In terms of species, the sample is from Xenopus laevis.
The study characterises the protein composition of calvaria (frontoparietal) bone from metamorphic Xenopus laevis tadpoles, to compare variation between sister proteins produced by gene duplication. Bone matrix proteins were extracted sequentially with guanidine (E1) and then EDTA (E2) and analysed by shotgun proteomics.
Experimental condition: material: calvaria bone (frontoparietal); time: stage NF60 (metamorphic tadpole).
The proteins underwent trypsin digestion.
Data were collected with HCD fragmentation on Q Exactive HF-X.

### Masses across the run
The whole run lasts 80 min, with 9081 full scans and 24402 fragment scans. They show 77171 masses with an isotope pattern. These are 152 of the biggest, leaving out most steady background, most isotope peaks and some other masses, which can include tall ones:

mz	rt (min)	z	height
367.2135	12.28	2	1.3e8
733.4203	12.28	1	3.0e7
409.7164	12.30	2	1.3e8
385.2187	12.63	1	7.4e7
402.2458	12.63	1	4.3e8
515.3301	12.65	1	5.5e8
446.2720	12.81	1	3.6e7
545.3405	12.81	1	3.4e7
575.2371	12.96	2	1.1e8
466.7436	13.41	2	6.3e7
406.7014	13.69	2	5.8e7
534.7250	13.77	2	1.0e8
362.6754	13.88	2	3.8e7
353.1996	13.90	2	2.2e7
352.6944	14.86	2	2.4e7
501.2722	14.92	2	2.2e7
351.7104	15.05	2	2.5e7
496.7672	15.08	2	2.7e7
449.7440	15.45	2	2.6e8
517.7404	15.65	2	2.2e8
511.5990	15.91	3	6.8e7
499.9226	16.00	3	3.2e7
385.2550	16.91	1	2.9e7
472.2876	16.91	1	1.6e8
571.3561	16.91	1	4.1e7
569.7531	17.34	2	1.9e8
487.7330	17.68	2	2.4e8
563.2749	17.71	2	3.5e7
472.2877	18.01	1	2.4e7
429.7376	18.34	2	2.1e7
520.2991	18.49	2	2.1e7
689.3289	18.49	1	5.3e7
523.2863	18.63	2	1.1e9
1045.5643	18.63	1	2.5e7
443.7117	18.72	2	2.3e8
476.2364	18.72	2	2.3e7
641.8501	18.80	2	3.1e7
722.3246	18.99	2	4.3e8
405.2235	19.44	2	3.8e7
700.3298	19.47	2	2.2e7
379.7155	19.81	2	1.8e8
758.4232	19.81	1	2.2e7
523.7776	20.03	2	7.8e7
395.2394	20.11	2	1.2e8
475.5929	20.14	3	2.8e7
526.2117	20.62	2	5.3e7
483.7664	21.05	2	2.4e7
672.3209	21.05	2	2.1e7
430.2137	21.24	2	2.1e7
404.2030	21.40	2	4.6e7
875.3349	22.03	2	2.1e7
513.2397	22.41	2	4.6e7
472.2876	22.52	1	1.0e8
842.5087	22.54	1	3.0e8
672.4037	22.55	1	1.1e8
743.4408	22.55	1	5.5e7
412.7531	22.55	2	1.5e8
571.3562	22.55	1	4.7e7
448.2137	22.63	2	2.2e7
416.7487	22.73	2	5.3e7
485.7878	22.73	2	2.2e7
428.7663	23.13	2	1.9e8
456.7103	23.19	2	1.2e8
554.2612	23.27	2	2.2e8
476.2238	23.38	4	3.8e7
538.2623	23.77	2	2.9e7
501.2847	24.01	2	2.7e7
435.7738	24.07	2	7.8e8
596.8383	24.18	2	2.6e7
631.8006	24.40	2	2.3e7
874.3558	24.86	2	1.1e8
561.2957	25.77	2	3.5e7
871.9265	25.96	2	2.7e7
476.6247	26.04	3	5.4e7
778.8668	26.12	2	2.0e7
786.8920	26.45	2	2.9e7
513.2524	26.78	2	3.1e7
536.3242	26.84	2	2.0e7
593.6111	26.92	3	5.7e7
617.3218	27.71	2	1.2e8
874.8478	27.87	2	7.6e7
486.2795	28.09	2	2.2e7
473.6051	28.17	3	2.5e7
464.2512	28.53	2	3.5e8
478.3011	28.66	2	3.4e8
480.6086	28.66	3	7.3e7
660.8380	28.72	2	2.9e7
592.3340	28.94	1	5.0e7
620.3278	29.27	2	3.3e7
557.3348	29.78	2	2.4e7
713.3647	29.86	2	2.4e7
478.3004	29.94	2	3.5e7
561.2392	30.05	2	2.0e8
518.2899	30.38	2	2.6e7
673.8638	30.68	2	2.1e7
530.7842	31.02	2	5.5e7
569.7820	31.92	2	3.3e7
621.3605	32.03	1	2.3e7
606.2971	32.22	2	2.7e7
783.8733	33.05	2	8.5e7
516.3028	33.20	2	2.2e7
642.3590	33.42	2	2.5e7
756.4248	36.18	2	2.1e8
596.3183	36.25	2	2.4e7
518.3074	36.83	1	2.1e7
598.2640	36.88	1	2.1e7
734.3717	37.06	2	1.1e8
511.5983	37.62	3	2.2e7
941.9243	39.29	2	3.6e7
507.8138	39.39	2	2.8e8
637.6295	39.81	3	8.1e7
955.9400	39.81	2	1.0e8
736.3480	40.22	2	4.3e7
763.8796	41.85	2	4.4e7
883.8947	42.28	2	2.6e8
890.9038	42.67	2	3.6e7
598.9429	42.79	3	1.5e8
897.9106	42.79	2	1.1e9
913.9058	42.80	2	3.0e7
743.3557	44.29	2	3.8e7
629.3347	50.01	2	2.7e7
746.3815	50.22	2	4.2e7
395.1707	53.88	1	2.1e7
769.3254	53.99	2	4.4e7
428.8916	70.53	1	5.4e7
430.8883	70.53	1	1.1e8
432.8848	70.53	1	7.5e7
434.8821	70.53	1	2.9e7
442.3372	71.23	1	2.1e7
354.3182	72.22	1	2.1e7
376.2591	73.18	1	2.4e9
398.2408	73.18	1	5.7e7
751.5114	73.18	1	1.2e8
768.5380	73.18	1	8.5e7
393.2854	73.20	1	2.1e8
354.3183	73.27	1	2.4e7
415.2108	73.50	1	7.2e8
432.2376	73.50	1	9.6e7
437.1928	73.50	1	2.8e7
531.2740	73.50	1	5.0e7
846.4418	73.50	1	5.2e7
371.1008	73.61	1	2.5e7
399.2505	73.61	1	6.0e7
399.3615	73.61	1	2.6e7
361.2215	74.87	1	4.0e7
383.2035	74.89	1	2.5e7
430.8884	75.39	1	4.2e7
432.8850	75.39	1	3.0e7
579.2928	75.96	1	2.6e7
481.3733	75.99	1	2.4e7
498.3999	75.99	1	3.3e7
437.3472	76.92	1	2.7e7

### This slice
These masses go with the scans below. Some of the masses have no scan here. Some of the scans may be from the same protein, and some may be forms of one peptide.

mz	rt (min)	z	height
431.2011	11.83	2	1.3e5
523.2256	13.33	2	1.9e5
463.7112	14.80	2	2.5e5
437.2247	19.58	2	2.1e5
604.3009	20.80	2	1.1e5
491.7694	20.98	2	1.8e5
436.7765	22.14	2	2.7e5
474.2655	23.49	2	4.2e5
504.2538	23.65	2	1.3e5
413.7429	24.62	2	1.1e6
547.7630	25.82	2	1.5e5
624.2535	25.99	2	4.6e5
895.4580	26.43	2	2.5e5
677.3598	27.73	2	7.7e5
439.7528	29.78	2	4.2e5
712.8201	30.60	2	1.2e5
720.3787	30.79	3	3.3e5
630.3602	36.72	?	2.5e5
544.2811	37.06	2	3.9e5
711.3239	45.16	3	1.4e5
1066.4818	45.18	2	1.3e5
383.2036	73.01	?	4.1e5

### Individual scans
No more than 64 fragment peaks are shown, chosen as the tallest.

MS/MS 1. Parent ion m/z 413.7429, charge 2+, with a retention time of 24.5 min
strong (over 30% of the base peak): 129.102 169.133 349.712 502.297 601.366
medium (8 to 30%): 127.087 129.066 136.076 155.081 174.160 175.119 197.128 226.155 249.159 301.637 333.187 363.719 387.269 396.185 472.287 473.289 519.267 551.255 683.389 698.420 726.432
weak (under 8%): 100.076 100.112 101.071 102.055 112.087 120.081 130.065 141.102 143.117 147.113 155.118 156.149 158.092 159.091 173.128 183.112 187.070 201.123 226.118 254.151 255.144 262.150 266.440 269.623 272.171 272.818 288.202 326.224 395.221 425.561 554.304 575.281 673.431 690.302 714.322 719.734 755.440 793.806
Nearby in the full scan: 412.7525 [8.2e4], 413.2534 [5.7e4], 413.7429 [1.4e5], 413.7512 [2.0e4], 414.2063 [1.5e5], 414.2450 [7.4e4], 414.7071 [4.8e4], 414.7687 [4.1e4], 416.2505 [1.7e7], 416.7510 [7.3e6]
Explained peaks: 175.119 y1, 288.202 y2, 387.269 y3, 502.297 y4, 601.366 y5, 698.420 y6, 349.712 y6++, 755.440 y7, 129.066 b2, 226.118 b3, 158.092 y1-NH3, 101.071 a2, 127.087 internal-GP-CO, 155.081 internal-GP, 169.133 internal-PV-CO, 197.128 internal-PV, 254.151 internal-GPV, 112.087 immonium R-NH3
Proposed sequence: AGPVDVLR
Probability: 0.99
Close rivals: -
Protein: Collagen alpha-1(XI) chain isoform X5 (col11a1.L, A0A8J1MXJ6)

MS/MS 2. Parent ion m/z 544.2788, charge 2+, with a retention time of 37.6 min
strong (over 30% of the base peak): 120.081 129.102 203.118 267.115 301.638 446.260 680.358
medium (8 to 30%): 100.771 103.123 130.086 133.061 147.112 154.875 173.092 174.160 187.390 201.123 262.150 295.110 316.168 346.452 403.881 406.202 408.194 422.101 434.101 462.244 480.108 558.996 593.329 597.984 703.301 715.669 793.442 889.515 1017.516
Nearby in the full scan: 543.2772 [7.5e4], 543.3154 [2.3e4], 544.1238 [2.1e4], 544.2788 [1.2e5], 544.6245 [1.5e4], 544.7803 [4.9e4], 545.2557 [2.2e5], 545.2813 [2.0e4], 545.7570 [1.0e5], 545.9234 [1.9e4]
Explained peaks: 147.112 y1, 446.260 y4, 593.329 y5, 680.358 y6, 793.442 y7, 295.110 b2, 408.194 b3, 129.102 y1-H2O, 130.086 y1-NH3, 462.244 y8-NH3++, 267.115 a2, 120.081 immonium F
Proposed sequence: M[Oxidation]FLSFPTTK
Probability: 0.90
Close rivals: -
Protein: Hemoglobin subunit alpha (HBA, P01966, Bos taurus) (or a close relative), a common contaminant

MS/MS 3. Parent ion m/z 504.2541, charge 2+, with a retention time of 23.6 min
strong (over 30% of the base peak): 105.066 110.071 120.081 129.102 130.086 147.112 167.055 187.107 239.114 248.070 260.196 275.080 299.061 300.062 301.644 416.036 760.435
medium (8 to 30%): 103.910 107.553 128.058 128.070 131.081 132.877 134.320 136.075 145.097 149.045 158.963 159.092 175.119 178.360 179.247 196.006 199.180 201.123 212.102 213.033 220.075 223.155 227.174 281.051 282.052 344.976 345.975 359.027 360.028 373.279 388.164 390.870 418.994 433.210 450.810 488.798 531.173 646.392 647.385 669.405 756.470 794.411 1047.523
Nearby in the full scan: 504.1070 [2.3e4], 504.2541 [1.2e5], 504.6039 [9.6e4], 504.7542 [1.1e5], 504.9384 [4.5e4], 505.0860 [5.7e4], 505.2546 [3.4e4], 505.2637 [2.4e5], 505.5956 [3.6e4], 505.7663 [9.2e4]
Explained peaks: 147.112 y1, 260.196 y2, 373.279 y3, 646.392 y5, 760.435 y6, 248.070 b2, 129.102 y1-H2O, 130.086 y1-NH3, 220.075 a2
Proposed sequence: SC[Carbamidomethyl]NC[Carbamidomethyl]LLLK
Probability: 0.85
Close rivals: -
Protein: phosphopyruvate hydratase (LOC100037034, A1L3K7)

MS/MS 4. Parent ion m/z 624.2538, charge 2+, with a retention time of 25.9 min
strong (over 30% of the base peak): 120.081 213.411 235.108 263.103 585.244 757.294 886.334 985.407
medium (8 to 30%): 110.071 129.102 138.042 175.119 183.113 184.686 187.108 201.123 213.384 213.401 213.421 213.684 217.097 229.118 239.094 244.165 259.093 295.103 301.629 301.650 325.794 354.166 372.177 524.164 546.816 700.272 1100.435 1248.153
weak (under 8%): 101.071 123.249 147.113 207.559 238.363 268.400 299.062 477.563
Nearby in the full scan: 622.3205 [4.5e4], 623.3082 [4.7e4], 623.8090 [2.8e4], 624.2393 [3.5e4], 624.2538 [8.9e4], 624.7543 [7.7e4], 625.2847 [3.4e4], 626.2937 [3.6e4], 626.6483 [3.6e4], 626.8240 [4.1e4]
Explained peaks: 175.119 y1, 585.244 y4, 700.272 y5, 757.294 y6, 886.334 y7, 985.407 y8, 1100.435 y9, 263.103 b2, 235.108 a2, 201.123 internal-VE-CO, 229.118 internal-VE, 120.081 immonium F
Proposed sequence: FDVEGDSYC[Carbamidomethyl]R
Probability: 0.99
Close rivals: -
Protein: MGC64292 protein (MGC64292, Q7ZWR8)

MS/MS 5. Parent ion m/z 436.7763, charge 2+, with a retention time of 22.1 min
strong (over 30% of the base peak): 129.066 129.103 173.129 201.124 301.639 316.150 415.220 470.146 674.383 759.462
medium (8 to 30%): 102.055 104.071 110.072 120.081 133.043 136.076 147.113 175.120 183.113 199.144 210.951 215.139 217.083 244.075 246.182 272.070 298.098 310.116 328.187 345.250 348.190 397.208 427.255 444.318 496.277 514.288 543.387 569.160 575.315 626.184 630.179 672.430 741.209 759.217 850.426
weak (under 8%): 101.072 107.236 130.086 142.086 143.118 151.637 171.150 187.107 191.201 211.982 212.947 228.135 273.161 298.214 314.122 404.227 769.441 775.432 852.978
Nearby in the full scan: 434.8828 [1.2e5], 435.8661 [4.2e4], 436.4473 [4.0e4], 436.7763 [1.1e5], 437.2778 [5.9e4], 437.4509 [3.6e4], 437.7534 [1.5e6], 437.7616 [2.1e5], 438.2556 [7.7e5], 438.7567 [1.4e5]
Explained peaks: 147.113 y1, 246.182 y2, 345.250 y3, 444.318 y4, 543.387 y5, 672.430 y6, 759.462 y7, 201.124 b2, 129.103 y1-H2O, 130.086 y1-NH3, 183.113 b2-H2O, 173.129 a2, 298.214 internal-VVV, 316.150 internal-SEV, 328.187 internal-EVV, 415.220 internal-SEVV, 427.255 internal-EVVV, 102.055 immonium E
Proposed sequence: ISEVVVVK
Probability: 0.99
Close rivals: -
Protein: Cold-inducible RNA-binding protein B (cirbp-b, Q9DED4) (or a close relative)

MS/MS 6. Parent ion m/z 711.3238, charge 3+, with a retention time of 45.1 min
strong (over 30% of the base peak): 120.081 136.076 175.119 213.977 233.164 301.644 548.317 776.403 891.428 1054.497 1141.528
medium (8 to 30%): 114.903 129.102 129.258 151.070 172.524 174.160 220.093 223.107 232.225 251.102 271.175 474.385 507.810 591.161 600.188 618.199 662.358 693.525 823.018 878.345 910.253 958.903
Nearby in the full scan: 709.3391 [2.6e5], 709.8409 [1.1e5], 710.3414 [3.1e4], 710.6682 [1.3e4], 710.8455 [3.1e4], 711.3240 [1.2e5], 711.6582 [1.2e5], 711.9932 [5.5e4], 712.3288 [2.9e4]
Explained peaks: 175.119 y1, 548.317 y4, 662.358 y5, 776.403 y6, 891.428 y7, 1054.497 y8, 1141.528 y9, 878.345 b8, 271.175 y2-NH3, 233.164 a2, 223.107 internal-SY-CO, 251.102 internal-SY, 120.081 immonium F, 136.076 immonium Y
Proposed sequence: FLGSNDEDISYDNNPYIR
Probability: 0.90
Close rivals: -
Protein: Collagen alpha-1(XI) chain isoform X5 (col11a1.L, A0A8J1MXJ6)

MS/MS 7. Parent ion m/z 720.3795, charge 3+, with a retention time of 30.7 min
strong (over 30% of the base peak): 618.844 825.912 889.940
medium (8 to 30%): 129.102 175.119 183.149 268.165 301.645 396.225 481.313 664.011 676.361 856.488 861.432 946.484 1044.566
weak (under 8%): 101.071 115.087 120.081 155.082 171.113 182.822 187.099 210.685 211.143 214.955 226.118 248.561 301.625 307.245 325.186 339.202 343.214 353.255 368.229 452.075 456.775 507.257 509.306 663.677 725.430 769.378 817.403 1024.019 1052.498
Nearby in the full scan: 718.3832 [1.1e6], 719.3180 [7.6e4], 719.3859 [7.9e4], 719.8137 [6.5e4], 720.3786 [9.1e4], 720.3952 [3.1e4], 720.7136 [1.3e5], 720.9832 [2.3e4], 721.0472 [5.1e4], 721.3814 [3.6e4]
Explained peaks: 175.119 y1, 725.430 y7, 618.844 y12++, 676.361 y13++, 825.912 y16++, 861.432 y17++, 889.940 y18++, 946.484 y19++, 663.677 y20+++, 171.113 b2, 268.165 b3, 509.306 b6, 817.403 y16-NH3++, 481.313 a6, 155.082 internal-GP, 183.149 internal-PL-CO, 211.143 internal-PL, 325.186 internal-GPLG, 339.202 internal-PLGA, 101.071 immonium Q, 664.011 y20+++ isotope
Proposed sequence: LGPLGAP[Oxidation]GEDGRP[Oxidation]GQP[Oxidation]GPIGIR
Probability: 0.35
Close rivals: -
Protein: Collagen alpha-1(II) chain (col5a2.L, A0A8J0TVM2), if the peptide is right

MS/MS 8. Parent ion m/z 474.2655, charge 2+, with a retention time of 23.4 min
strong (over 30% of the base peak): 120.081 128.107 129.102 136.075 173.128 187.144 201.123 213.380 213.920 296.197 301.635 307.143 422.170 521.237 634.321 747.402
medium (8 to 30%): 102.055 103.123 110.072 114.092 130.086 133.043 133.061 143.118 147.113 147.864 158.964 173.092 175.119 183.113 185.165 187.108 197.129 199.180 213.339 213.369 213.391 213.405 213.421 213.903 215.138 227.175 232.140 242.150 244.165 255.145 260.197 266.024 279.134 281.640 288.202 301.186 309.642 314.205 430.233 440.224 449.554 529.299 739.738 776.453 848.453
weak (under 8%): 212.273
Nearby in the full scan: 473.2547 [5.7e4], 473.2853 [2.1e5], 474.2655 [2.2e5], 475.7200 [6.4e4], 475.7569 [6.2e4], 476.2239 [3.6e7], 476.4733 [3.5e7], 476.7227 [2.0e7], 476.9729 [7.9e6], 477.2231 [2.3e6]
Explained peaks: 147.113 y1, 307.143 y2, 422.170 y3, 521.237 y4, 634.321 y5, 747.402 y6, 848.453 y7, 201.123 b2, 314.205 b3, 129.102 y1-H2O, 130.086 y1-NH3, 183.113 b2-H2O, 296.197 b3-H2O, 173.128 a2, 133.043 immonium C(cam)
Proposed sequence: VTIIVDC[Carbamidomethyl]K
Probability: 0.99
Close rivals: -
Protein: Collagen alpha-1(XI) chain isoform X5 (col11a1.L, A0A8J1MXJ6)

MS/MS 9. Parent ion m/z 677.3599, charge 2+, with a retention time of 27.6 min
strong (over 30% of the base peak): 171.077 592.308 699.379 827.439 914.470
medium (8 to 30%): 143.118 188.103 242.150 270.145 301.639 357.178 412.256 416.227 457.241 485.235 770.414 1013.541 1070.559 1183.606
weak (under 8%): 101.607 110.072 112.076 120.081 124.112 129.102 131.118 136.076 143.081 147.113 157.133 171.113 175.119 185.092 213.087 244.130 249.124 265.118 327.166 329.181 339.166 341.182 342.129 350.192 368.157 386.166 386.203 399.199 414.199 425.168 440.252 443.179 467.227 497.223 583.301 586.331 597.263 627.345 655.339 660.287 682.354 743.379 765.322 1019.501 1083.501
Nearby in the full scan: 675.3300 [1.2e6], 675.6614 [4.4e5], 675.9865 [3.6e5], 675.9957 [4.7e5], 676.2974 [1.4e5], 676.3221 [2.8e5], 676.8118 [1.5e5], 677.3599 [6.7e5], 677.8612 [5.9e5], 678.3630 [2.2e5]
Explained peaks: 175.119 y1, 416.227 y4, 586.331 y6, 699.379 y7, 350.192 y7++, 171.077 b2, 270.145 b3, 327.166 b4, 655.339 b8, 399.199 y4-NH3, 682.354 y7-NH3, 143.081 a2, 242.150 a3, 627.345 a8, 329.181 internal-AVGT, 341.182 internal-P[Oxidation]VGA, 440.252 internal-P[Oxidation]VGAV
Proposed sequence: GP[Oxidation]VGAVGTP[Oxidation]GLPGSR
Probability: 0.35
Close rivals: -

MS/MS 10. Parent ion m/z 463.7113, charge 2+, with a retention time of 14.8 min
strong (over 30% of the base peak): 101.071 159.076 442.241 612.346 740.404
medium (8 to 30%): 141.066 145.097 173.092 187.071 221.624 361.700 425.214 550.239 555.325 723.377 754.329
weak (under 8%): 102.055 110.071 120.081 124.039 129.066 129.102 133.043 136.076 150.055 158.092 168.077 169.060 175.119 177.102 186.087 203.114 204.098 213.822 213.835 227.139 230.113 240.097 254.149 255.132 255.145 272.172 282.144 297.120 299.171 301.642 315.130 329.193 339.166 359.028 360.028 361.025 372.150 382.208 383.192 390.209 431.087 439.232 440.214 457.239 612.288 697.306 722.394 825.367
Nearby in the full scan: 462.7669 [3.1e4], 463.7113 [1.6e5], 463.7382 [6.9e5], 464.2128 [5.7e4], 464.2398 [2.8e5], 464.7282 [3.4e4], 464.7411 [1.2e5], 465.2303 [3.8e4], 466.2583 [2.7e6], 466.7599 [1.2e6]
Explained peaks: 175.119 y1, 390.209 y3, 550.239 y4, 697.306 y5, 754.329 y6, 825.367 y7, 173.092 b2, 230.113 b3, 158.092 y1-NH3, 145.097 a2, 120.081 immonium F, 133.043 immonium C(cam)
Proposed sequence: TAGFC[Carbamidomethyl]TNR
Probability: 0.99
Close rivals: -
Protein: Collagen alpha-1(XI) chain isoform X5 (col11a1.L, A0A8J1MXJ6)

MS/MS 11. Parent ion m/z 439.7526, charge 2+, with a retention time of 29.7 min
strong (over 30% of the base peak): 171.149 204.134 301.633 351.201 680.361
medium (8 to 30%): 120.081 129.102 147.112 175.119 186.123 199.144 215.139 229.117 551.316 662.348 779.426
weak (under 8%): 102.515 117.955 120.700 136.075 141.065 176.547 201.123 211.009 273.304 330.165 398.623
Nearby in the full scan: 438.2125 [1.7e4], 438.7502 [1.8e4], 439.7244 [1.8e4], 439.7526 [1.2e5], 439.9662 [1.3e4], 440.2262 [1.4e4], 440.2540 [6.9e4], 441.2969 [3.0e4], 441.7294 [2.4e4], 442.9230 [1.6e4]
Explained peaks: 147.112 y1, 204.134 y2, 351.201 y3, 551.316 y5, 680.361 y6, 779.426 y7, 199.144 b2, 129.102 y1-H2O, 186.123 y2-H2O, 662.348 y6-H2O, 171.149 a2, 201.123 internal-LS, 229.117 internal-VE, 330.165 internal-ELS, 120.081 immonium F
Proposed sequence: VVELSFGK
Probability: 0.99
Close rivals: -
Protein: MGC64292 protein (MGC64292, Q7ZWR8)

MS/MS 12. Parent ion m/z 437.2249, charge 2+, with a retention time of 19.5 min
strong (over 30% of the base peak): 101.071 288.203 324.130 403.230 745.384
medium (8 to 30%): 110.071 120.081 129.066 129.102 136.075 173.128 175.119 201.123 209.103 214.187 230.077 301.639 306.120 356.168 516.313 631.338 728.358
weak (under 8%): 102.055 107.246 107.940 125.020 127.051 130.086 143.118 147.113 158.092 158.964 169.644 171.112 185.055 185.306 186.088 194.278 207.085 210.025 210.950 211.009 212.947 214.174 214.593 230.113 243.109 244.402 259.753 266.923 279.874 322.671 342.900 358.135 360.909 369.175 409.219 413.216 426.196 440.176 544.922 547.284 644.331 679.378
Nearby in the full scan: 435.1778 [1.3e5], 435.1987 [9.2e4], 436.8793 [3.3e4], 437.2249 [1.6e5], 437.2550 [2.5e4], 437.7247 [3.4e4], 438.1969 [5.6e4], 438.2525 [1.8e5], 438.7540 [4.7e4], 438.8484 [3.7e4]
Explained peaks: 175.119 y1, 288.203 y2, 403.230 y3, 516.313 y4, 631.338 y5, 745.384 y6, 129.066 b2, 243.109 b3, 358.135 b4, 158.092 y1-NH3, 728.358 y6-NH3, 101.071 a2, 186.088 internal-AN, 230.077 internal-ND
Proposed sequence: GANDLDIR
Probability: 0.90
Close rivals: -
Protein: a variant or close relative of Collagen alpha-1(II) chain (col5a2.L, A0A8J0TVM2)

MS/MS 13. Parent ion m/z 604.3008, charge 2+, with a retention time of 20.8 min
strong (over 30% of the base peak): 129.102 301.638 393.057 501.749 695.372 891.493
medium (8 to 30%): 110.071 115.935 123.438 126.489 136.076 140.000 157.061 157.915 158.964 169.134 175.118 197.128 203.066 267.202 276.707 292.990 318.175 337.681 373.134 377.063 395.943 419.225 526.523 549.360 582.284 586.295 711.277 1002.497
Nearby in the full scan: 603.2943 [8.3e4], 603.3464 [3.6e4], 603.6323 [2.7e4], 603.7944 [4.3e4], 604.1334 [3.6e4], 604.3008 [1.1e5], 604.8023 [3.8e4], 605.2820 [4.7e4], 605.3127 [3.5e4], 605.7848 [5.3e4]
Explained peaks: 318.175 y3, 419.225 y4, 582.284 y5, 695.372 y6, 891.493 y8, 203.066 b2, 129.102 y1-H2O, 136.076 immonium Y
Proposed sequence: SDNPVLYTNGK
Probability: 0.99
Close rivals: -
Protein: Collagen alpha-1(XI) chain isoform X5 (col11a1.L, A0A8J1MXJ6)

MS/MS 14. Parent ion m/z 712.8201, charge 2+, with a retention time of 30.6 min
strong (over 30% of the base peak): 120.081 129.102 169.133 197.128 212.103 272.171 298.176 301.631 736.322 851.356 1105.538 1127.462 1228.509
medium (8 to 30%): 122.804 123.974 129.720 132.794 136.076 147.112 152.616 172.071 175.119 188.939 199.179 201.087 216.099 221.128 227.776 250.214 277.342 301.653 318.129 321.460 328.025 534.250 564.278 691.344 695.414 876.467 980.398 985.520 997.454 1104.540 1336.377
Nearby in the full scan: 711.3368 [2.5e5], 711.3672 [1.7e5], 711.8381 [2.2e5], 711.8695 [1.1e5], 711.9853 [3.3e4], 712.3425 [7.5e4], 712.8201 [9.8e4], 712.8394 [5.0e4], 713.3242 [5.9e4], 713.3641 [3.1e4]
Explained peaks: 175.119 y1, 272.171 y2, 564.278 y4, 736.322 y6, 851.356 y7, 980.398 y8, 1127.462 y9, 1228.509 y10, 197.128 b2, 298.176 b3, 169.133 a2, 120.081 immonium F, 136.076 immonium Y
Proposed sequence: PVTFEDGDYEPR
Probability: 0.99
Close rivals: -
Protein: Complement factor B (cfb.L, Q91900)

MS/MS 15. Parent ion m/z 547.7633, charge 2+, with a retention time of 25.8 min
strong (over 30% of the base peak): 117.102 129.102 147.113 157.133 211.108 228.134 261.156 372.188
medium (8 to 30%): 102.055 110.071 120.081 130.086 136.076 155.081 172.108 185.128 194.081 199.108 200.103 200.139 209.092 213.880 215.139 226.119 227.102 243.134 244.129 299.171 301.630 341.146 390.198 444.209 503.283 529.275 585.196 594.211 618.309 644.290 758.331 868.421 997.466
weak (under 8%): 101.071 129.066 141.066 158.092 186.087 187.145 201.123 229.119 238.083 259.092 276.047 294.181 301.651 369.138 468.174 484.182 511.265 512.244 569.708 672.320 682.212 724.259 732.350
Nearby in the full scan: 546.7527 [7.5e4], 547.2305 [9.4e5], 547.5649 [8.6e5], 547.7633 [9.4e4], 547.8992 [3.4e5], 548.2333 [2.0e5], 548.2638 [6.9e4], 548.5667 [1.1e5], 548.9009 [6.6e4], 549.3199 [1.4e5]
Explained peaks: 147.113 y1, 294.181 y2, 868.421 y7, 997.466 y8, 227.102 b2, 129.102 y1-H2O, 130.086 y1-NH3, 209.092 b2-H2O, 199.108 a2, 102.055 immonium E, 120.081 immonium F
Proposed sequence: PEETC[Carbamidomethyl]ALFK
Probability: 0.65
Close rivals: -
Protein: Uncharacterized LOC100189571 precursor (alb.L, A3KMU4), if the peptide is right

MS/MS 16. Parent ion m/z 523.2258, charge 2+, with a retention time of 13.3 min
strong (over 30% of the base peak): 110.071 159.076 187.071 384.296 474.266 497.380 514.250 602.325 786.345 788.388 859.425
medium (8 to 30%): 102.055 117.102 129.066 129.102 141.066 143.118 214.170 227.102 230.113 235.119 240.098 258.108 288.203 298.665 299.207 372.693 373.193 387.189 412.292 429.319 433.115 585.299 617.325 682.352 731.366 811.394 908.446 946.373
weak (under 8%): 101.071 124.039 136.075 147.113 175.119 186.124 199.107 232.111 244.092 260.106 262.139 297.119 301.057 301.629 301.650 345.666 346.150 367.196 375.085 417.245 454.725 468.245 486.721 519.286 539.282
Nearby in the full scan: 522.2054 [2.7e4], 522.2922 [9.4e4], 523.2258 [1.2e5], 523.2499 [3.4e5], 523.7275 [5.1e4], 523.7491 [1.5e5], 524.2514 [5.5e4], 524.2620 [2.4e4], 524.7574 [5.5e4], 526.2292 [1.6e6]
Explained peaks: 147.113 y1, 367.196 y3, 468.245 y4, 539.282 y5, 786.345 y7, 946.373 y8, 260.106 b2, 129.102 y1-H2O, 232.111 a2, 136.075 immonium Y
Proposed sequence: VC[Carbamidomethyl]SC[Carbamidomethyl]ATGYK
Probability: 0.90
Close rivals: -
Protein: a variant or close relative of Vitamin K-dependent protein C (XELAEV_18029874mg, A0A974HI22)

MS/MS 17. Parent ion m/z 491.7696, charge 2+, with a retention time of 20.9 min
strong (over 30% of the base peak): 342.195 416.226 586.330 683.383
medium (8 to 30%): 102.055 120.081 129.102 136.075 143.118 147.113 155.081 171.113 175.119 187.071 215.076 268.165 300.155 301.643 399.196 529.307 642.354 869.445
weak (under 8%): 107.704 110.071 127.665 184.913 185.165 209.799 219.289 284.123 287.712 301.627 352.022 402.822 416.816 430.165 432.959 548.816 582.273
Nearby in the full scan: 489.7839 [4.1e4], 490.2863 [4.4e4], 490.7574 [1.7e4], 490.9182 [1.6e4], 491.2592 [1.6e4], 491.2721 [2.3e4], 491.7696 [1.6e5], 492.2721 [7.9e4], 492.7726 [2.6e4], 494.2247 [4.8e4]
Explained peaks: 175.119 y1, 416.226 y4, 529.307 y5, 586.330 y6, 683.383 y7, 342.195 y7++, 869.445 y9, 171.113 b2, 300.155 b3, 399.196 y4-NH3, 143.118 a2, 155.081 internal-PG, 187.071 internal-GE, 268.165 internal-PGL, 284.123 internal-GEP, 102.055 immonium E
Proposed sequence: LGEPGLP[Oxidation]GAR
Probability: 0.70
Close rivals: -
Protein: Collagen alpha-1(II) chain (col5a2.L, A0A8J0TVM2), if the peptide is right

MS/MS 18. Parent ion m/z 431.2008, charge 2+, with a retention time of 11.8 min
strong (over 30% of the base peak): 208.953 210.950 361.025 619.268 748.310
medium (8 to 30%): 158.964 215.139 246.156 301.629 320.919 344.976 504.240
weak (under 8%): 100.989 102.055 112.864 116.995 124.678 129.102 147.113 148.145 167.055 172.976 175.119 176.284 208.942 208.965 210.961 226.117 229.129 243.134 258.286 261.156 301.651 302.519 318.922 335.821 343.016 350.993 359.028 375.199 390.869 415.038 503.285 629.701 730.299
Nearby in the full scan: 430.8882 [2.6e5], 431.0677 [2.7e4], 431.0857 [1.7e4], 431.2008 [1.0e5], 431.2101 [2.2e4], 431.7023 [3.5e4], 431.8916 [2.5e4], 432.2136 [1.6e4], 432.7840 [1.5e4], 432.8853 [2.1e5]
Explained peaks: 175.119 y1, 246.156 y2, 375.199 y3, 504.240 y4, 619.268 y5, 748.310 y6, 243.134 b2, 229.129 y2-NH3, 730.299 y6-H2O, 215.139 a2, 102.055 immonium E
Proposed sequence: IEDEEAR
Probability: 0.99
Close rivals: -
Protein: Vitamin K-dependent protein C (XELAEV_18029874mg, A0A974HI22)

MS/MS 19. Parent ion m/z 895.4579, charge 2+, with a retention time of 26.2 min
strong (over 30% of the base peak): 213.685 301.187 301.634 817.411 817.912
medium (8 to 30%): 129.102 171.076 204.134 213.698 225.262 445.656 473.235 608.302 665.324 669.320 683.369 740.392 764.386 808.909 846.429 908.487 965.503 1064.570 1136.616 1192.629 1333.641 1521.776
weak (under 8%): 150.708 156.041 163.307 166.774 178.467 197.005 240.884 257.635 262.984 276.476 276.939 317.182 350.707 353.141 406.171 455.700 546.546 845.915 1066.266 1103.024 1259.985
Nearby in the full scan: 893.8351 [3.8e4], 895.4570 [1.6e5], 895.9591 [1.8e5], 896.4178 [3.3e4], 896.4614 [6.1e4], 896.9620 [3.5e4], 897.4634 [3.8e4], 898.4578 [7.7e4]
Explained peaks: 204.134 y2, 301.187 y3, 473.235 y5, 683.369 y7, 740.392 y8, 908.487 y10, 965.503 y11, 1064.570 y12, 1192.629 y14, 817.411 y19++, 845.915 y20++, 129.102 a2, 171.076 internal-GP[Oxidation], 817.912 y19++ isotope
Proposed sequence: VGP[Oxidation]P[Oxidation]GSAGAVGPAGPIGDPGK
Probability: 0.70
Close rivals: -
Protein: Collagen alpha-1(II) chain (col5a2.L, A0A8J0TVM2), if the peptide is right

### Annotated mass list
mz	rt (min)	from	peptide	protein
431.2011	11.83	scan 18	IEDEEAR	Vitamin K-dependent protein C (A0A974HI22)
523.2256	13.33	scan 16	VC[Carbamidomethyl]SC[Carbamidomethyl]ATGYK	a variant or close relative of Vitamin K-dependent protein C (A0A974HI22)
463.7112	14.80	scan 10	TAGFC[Carbamidomethyl]TNR	col11a1.L
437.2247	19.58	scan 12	GANDLDIR	a variant or close relative of col5a2.L
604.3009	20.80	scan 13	SDNPVLYTNGK	col11a1.L
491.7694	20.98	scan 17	LGEPGLP[Oxidation]GAR (uncertain)	col5a2.L, if the peptide is right
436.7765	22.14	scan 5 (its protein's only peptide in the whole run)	ISEVVVVK	cirbp-b (or a close relative) (rests on one peptide)
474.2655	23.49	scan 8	VTIIVDC[Carbamidomethyl]K	col11a1.L
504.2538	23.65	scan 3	SC[Carbamidomethyl]NC[Carbamidomethyl]LLLK	phosphopyruvate hydratase (A1L3K7)
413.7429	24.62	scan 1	AGPVDVLR	col11a1.L
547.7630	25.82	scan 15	PEETC[Carbamidomethyl]ALFK (uncertain)	alb.L, if the peptide is right
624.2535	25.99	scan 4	FDVEGDSYC[Carbamidomethyl]R	MGC64292 protein (Q7ZWR8)
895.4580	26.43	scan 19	VGP[Oxidation]P[Oxidation]GSAGAVGPAGPIGDPGK (uncertain)	col5a2.L, if the peptide is right
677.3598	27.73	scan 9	GP[Oxidation]VGAVGTP[Oxidation]GLPGSR (only a guess)	-
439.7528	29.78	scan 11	VVELSFGK	MGC64292 protein (Q7ZWR8)
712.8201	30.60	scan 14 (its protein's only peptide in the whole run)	PVTFEDGDYEPR	cfb.L (rests on one peptide)
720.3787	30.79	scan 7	LGPLGAP[Oxidation]GEDGRP[Oxidation]GQP[Oxidation]GPIGIR (only a guess)	col5a2.L, if the peptide is right
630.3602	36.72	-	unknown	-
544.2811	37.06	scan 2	M[Oxidation]FLSFPTTK	HBA of Bos taurus (or a close relative), a contaminant
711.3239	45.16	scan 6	FLGSNDEDISYDNNPYIR	col11a1.L
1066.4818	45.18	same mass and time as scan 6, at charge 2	FLGSNDEDISYDNNPYIR	col11a1.L
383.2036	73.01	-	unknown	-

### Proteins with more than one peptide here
- Scans 1, 6, 8, 10 and 13: 5 peptides of Collagen alpha-1(XI) chain isoform X5 (col11a1.L, A0A8J1MXJ6). These scans cover residues 39-46, 60-67, 179-186, 196-206 and 1794-1811 of its 1866 residues.
- Scans 4 and 11: 2 peptides of MGC64292 protein (MGC64292, Q7ZWR8). These scans cover residues 230-247 of its 487 residues.
- Scans 16 and 18: 2 peptides of Vitamin K-dependent protein C (XELAEV_18029874mg, A0A974HI22) or of its close relatives.